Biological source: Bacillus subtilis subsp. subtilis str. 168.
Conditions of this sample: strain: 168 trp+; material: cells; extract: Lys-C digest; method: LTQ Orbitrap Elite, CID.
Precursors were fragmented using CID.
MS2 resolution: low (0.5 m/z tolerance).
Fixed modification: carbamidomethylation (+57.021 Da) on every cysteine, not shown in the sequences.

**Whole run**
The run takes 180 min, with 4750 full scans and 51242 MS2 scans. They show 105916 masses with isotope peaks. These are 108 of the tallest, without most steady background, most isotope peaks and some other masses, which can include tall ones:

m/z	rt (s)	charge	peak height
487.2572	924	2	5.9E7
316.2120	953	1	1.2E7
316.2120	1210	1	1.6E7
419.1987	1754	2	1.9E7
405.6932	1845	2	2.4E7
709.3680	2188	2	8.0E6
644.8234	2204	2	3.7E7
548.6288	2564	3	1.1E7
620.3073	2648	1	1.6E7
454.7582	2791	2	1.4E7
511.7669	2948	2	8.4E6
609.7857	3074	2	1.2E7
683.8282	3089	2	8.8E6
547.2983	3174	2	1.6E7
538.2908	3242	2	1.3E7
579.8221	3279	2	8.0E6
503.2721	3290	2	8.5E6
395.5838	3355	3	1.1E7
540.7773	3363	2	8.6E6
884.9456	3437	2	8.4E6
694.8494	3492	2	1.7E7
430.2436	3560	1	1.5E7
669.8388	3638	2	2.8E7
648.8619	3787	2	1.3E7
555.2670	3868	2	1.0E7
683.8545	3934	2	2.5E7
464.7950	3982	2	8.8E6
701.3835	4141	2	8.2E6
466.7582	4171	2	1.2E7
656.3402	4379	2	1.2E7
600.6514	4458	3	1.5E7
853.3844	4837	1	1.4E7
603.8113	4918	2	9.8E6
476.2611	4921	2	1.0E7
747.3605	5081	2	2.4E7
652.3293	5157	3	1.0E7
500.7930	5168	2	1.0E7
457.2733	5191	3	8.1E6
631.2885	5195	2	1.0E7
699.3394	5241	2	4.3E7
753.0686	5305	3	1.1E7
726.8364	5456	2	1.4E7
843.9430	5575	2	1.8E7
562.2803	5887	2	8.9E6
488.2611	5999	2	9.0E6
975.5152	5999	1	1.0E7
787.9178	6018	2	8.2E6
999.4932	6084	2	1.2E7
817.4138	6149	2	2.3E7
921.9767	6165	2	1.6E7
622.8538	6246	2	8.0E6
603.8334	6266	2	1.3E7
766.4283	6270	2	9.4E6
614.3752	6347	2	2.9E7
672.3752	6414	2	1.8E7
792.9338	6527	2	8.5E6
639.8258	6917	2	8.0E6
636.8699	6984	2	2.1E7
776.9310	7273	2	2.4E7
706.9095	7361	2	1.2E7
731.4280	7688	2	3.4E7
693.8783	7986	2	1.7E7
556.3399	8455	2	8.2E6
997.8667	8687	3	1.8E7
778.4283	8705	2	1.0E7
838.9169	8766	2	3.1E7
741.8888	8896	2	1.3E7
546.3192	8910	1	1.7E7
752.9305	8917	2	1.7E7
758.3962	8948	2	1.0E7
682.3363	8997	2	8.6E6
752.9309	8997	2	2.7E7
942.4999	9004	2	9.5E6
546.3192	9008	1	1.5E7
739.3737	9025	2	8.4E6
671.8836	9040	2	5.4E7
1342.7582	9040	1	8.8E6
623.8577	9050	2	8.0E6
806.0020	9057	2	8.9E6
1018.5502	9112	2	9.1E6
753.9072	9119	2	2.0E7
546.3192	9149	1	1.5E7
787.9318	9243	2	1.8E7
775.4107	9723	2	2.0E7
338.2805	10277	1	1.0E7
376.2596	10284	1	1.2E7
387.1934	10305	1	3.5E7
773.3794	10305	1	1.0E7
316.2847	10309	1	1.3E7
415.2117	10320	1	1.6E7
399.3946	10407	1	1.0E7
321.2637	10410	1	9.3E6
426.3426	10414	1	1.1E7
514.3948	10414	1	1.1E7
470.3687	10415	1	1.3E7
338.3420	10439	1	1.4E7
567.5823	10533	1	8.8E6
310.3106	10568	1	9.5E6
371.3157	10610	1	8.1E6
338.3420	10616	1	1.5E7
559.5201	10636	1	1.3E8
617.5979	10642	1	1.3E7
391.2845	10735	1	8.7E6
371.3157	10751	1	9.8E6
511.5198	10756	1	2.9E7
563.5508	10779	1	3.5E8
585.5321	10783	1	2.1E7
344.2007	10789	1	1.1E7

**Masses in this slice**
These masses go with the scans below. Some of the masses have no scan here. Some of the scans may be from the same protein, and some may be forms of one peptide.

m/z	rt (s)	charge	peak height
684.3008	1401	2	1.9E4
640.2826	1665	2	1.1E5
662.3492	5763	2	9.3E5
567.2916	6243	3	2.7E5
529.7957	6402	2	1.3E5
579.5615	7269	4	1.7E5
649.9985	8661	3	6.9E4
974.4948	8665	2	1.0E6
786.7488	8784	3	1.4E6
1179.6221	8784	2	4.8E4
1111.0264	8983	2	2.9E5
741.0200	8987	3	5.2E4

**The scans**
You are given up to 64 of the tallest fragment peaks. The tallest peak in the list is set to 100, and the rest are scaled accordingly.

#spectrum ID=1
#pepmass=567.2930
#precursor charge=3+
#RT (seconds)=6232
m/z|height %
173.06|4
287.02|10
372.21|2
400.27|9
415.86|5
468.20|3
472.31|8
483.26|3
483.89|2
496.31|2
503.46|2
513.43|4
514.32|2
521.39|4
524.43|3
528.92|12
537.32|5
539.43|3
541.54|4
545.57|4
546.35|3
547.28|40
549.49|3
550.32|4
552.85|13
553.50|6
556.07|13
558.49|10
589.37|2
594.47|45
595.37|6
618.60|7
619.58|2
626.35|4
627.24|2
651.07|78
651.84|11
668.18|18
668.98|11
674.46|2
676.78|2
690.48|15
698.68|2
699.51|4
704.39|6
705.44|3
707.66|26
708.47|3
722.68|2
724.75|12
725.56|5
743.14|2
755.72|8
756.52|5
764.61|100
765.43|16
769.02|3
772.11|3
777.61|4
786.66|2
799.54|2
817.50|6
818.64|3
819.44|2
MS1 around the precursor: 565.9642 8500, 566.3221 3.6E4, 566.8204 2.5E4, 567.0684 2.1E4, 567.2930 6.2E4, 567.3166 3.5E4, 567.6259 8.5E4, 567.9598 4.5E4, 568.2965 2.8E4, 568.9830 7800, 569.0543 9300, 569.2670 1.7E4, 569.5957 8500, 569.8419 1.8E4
Peptide matches:
- [Carbamyl]-ENLLMLIRHCTEK, 85%
Fragment annotation: {"b1": 173.06, "b2": 287.02, "a3": 372.21, "b3": 400.27, "y6^2+": 415.86, "y7^2+ or y11^3+": 472.31, "b4-NH3": 496.31, "b4": 513.43, "y8^2+": 528.92, "y4": 537.32, "y9^2+": 594.47, "b5-H2O": 626.35, "y10^2+": 651.07, "y5": 674.46, "y11^2+": 707.66, "y12^2+": 764.61, "b12^2+": 777.61}

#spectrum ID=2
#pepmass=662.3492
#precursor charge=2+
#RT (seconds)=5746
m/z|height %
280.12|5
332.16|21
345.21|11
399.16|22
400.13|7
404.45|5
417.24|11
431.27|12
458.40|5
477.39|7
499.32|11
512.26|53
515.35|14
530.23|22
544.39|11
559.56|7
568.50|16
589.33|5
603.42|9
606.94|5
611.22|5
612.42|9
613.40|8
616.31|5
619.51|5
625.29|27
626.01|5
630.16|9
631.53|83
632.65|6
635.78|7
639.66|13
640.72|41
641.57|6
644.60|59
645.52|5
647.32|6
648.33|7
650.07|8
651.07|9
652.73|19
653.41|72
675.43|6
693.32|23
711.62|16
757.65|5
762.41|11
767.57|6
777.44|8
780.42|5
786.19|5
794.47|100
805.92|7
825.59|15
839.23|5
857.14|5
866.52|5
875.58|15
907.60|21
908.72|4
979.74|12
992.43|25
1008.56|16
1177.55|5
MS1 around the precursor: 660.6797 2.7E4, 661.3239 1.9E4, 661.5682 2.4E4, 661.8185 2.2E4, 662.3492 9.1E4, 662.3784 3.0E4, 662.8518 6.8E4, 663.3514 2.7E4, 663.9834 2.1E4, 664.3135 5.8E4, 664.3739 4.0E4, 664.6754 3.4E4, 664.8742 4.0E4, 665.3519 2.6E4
Peptide matches:
- [Carbamyl]-GSQTLYSIVGQK, 80%
Fragment annotation: {"y3": 332.16, "b4-H2O": 399.16, "b4": 417.24, "y4": 431.27, "b5-H2O": 512.26, "b5": 530.23, "y5": 544.39, "y11-H2O^2+": 603.42, "y11^2+": 612.42, "y6": 631.53, "y6 iso1": 632.65, "precursor-H2O^2+": 653.41, "b6-H2O": 675.43, "b6": 693.32, "b7-H2O": 762.41, "y7-NH3": 777.44, "b7": 780.42, "y7": 794.47, "y8": 907.60, "y8 iso1": 908.72, "b9": 992.43, "y9": 1008.56, "b11": 1177.55}

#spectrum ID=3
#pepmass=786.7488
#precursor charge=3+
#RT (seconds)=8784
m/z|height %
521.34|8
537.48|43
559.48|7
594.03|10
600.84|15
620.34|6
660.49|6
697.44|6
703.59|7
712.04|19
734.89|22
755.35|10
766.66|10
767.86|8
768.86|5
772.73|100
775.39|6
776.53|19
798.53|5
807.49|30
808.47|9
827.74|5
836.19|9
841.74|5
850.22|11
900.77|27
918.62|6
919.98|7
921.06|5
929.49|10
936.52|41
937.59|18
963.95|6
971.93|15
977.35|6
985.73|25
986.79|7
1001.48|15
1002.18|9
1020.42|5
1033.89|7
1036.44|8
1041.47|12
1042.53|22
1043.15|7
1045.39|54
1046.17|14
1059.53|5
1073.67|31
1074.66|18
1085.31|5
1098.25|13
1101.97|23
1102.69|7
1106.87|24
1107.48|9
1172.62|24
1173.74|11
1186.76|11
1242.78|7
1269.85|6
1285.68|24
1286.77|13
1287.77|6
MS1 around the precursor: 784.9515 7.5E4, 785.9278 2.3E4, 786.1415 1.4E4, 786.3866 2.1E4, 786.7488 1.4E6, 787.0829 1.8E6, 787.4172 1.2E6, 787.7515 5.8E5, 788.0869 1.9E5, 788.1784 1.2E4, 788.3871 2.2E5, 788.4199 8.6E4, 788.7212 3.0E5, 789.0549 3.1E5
Peptide matches:
- [Carbamyl]-LLSSDERQSIIHEFTGLLEK, 85%
Fragment annotation: {"y9^2+": 537.48, "y10^2+": 594.03, "y15^3+ or b15^3+": 600.84, "y6": 660.49, "b12^2+": 712.04, "y19^3+": 734.89, "b13^2+": 776.53, "y7": 807.49, "y7 iso1": 808.47, "y14^2+": 836.19, "b14^2+": 850.22, "y15^2+ or b15^2+": 900.77, "b16-H2O^2+": 919.98, "y8": 936.52, "y8 iso1": 937.59, "b17^2+": 985.73, "y17^2+": 1001.48, "b9-NH3 or b18^2+": 1042.53, "y18^2+": 1045.39, "b9": 1059.53, "y9": 1073.67, "y9 iso1": 1074.66, "y19^2+": 1101.97, "b19^2+": 1106.87, "b10": 1172.62, "b10 iso1": 1173.74, "y10": 1186.76, "b11": 1285.68, "b11 iso1": 1286.77}

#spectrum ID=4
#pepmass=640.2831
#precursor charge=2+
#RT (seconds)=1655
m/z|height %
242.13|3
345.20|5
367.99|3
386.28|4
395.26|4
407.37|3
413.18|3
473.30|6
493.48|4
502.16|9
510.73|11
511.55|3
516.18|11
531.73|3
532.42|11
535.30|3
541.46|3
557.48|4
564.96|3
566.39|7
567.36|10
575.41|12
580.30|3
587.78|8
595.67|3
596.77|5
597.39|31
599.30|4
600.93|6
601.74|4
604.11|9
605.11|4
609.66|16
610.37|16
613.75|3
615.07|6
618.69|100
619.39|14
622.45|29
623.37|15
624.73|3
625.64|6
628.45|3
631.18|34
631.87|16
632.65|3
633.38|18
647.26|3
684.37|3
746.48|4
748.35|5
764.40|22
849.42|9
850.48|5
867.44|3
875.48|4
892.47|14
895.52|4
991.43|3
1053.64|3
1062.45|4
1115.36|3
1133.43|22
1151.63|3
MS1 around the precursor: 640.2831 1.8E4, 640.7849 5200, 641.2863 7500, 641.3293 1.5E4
Peptide matches:
- [Carbamyl]-SEQQMTNEAAK, 85%
Fragment annotation: {"b2-H2O": 242.13, "y9^2+": 510.73, "b4": 516.18, "y5": 532.42, "y10^2+": 575.41, "precursor-H2O^2+": 631.18, "y6": 633.38, "b5": 647.26, "y7-H2O": 746.48, "b6": 748.35, "y7": 764.40, "y8-NH3": 875.48, "y8": 892.47, "b8": 991.43, "b9": 1062.45, "b10": 1133.43}

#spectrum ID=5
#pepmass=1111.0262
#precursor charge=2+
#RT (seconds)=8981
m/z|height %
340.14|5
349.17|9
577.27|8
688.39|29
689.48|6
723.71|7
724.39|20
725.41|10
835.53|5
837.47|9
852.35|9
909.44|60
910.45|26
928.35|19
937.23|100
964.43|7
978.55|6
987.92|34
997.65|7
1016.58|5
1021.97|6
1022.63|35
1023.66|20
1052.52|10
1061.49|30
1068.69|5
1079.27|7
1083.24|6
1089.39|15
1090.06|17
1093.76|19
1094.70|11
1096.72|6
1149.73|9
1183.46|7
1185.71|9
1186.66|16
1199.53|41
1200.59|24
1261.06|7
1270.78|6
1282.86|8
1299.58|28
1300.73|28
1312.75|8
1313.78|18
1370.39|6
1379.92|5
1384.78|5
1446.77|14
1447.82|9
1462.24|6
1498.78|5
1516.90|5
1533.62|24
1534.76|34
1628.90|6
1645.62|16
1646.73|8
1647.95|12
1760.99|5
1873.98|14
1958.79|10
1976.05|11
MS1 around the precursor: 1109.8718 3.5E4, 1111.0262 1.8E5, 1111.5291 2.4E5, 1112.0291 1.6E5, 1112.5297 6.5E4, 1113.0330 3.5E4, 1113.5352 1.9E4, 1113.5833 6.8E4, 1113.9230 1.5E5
Peptide matches:
- [Carbamyl]-GFTPEISFNYLGQFDSEVK, 85%
Fragment annotation: {"b3": 349.17, "y5": 577.27, "b6": 688.39, "b6 iso1": 689.48, "y6": 724.39, "y6 iso1": 725.41, "y7-NH3": 835.53, "y7": 852.35, "y8": 909.44, "y8 iso1": 910.45, "y16^2+": 937.23, "y17-H2O^2+": 978.55, "y17^2+": 987.92, "y9": 1022.63, "y9 iso1": 1023.66, "y18^2+": 1061.49, "y10": 1185.71, "b10": 1199.53, "b10 iso1": 1200.59, "y11": 1299.58, "y11 iso1": 1300.73, "b11": 1312.75, "y12": 1446.77, "y12 iso1": 1447.82, "y13": 1533.62, "y14-H2O": 1628.90, "b17-NH3": 1958.79, "b17": 1976.05}

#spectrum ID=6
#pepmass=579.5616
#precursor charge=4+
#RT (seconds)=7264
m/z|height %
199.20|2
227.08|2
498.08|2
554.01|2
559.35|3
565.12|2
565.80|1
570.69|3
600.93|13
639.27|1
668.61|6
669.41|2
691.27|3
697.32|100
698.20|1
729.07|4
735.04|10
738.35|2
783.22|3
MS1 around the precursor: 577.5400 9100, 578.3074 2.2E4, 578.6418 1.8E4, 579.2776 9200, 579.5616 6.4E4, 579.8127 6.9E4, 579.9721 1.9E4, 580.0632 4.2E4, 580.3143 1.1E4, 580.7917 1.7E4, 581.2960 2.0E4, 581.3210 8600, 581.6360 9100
Peptide matches:
- LLSSDERQSIIHEFTGLLEK, 90%
Fragment annotation: {"a2": 199.20, "b2": 227.08, "y5": 559.35, "y15^3+": 600.93, "y18^3+": 697.32, "y19^3+": 735.04}

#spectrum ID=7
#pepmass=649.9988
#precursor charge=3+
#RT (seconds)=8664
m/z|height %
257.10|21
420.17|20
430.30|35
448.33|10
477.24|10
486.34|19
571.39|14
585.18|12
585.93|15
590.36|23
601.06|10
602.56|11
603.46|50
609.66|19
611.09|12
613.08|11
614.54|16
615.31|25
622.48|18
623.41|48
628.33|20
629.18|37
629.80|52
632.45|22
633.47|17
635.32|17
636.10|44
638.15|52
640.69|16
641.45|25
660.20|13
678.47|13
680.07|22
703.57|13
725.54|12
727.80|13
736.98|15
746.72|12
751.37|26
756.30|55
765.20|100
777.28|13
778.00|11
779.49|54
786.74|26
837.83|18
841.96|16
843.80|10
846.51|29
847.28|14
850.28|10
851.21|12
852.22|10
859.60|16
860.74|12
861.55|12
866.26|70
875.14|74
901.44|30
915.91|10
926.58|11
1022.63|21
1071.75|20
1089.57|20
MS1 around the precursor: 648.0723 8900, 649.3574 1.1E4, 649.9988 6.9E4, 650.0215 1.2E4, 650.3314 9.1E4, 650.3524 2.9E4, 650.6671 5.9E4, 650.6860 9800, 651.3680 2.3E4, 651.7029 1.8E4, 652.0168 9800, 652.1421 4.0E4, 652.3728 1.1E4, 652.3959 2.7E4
Peptide matches:
- [Carbamyl]-GVGYGILRYFTETAETK, 90%
Fragment annotation: {"b3": 257.10, "b4": 420.17, "b8^2+": 430.30, "y4": 448.33, "b5": 477.24, "b6": 590.36, "y10^2+": 623.41, "b11^2+": 636.10, "y6": 678.47, "y11^2+": 680.07, "b7": 703.57, "y13^2+": 765.20, "y7": 779.49, "b14^2+": 786.74, "b15-H2O^2+": 841.96, "y14^2+": 846.51, "b15^2+": 851.21, "b8": 859.60, "b8 iso1": 860.74, "y15^2+": 875.14, "b16^2+": 901.44, "y8": 926.58, "b9": 1022.63, "y9": 1089.57}

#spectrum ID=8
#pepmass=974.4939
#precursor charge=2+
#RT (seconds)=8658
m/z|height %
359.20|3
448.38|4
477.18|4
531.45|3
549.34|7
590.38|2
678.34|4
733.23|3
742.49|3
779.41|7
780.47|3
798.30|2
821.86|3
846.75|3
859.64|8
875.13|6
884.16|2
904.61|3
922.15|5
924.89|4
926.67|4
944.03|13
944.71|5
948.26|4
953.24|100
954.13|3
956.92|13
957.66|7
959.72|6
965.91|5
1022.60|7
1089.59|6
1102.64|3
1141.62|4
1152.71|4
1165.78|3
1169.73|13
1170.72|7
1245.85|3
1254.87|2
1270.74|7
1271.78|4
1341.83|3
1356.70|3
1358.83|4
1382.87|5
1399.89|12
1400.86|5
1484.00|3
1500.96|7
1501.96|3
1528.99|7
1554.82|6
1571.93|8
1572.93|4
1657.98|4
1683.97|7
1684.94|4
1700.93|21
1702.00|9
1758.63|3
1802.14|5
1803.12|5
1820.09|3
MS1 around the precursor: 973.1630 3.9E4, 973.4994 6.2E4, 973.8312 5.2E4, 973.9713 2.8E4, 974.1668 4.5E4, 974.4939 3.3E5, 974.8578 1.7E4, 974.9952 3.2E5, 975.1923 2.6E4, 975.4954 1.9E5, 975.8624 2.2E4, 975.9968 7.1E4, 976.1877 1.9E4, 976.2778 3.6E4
Same neutral mass as scan 7, at another charge and at about the same time. The peaks in common include scan 7's b8, b9, y4, y6, y7, y8, y9 and y15^2+.
Peptide matches:
- [Carbamyl]-GVGYGILRYFTETAETK, 90%
Fragment annotation: {"y3-H2O": 359.20, "y4": 448.38, "b5": 477.18, "y5-H2O": 531.45, "y5": 549.34, "b6": 590.38, "y6": 678.34, "y7": 779.41, "y7 iso1": 780.47, "b8": 859.64, "y15^2+": 875.13, "y8": 926.67, "b9": 1022.60, "y9": 1089.59, "b10-NH3": 1152.71, "b10": 1169.73, "b10 iso1": 1170.72, "y10": 1245.85, "b11": 1270.74, "b11 iso1": 1271.78, "y11-NH3": 1341.83, "y11": 1358.83, "b12-NH3": 1382.87, "b12": 1399.89, "b12 iso1": 1400.86, "b13": 1500.96, "b13 iso1": 1501.96, "y13": 1528.99, "b14-NH3": 1554.82, "b14": 1571.93, "b14 iso1": 1572.93, "b15-NH3": 1683.97, "b15-NH3 iso1": 1684.94, "b15": 1700.93, "b15 iso1": 1702.00}

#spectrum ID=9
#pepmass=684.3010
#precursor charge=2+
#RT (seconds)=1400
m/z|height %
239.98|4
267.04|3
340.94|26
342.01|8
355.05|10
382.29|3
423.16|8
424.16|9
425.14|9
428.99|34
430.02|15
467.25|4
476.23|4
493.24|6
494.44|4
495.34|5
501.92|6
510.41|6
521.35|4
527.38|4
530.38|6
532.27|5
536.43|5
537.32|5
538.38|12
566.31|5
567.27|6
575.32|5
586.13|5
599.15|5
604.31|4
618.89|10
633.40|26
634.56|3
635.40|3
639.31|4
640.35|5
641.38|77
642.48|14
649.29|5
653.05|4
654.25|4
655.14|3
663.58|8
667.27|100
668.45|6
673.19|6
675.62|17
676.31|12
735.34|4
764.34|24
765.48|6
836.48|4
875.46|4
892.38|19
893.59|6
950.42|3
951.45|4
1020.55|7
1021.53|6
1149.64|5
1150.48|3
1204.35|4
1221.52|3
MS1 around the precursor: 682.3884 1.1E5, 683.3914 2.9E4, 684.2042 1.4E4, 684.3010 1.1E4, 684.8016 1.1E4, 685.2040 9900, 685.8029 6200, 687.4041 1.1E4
Compared with scan 4, this peptide measures about 88.04 Da heavier. The peaks in common include scan 4's y5, y6, y7, y8 and y10^2+. Shifted by that mass: that scan's b4 to 604.31 (b5 here), b5 to 735.34 (b6 here), b6 to 836.48 (b7 here), b10 to 1221.52 (b11 here).
Peptide matches:
- MSEQQMTNEAAK, 99%
Fragment annotation: {"b4": 476.23, "y5": 532.27, "y10^2+": 575.32, "b5-H2O": 586.13, "b5": 604.31, "y11^2+": 618.89, "y6": 633.40, "y6 iso1": 634.56, "precursor-H2O^2+": 675.62, "b6": 735.34, "y7": 764.34, "y7 iso1": 765.48, "b7": 836.48, "y8-NH3": 875.46, "y8": 892.38, "b8": 950.42, "y9": 1020.55, "y9 iso1": 1021.53, "y10": 1149.64, "b11": 1221.52}

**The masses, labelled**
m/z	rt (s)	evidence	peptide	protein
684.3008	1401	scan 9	MSEQQMTNEAAK	chdC
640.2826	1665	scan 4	[Carbamyl]-SEQQMTNEAAK	chdC
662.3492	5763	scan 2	[Carbamyl]-GSQTLYSIVGQK (uncertain)	chdC, if the peptide is right
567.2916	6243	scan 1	[Carbamyl]-ENLLMLIRHCTEK	srfAB
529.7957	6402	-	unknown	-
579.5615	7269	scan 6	LLSSDERQSIIHEFTGLLEK	chdC
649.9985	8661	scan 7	[Carbamyl]-GVGYGILRYFTETAETK	srfAB
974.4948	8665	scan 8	[Carbamyl]-GVGYGILRYFTETAETK	srfAB
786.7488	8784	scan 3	[Carbamyl]-LLSSDERQSIIHEFTGLLEK	chdC
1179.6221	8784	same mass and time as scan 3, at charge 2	[Carbamyl]-LLSSDERQSIIHEFTGLLEK	chdC
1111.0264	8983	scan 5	[Carbamyl]-GFTPEISFNYLGQFDSEVK	srfAB
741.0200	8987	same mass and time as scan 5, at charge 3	[Carbamyl]-GFTPEISFNYLGQFDSEVK	srfAB

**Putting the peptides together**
- Scans 1, 5, 7 and 8: 3 peptides of Surfactin synthase subunit 2 (srfAB, Q04747). These scans cover residues 3443-3478 and 3539-3551 of its 3583 residues.
- Scans 3, 4, 6 and 9: 3 peptides of Coproheme decarboxylase (chdC, P39645). These scans cover residues 1-12 and 33-52 of its 254 residues. Scan 2 may belong here too.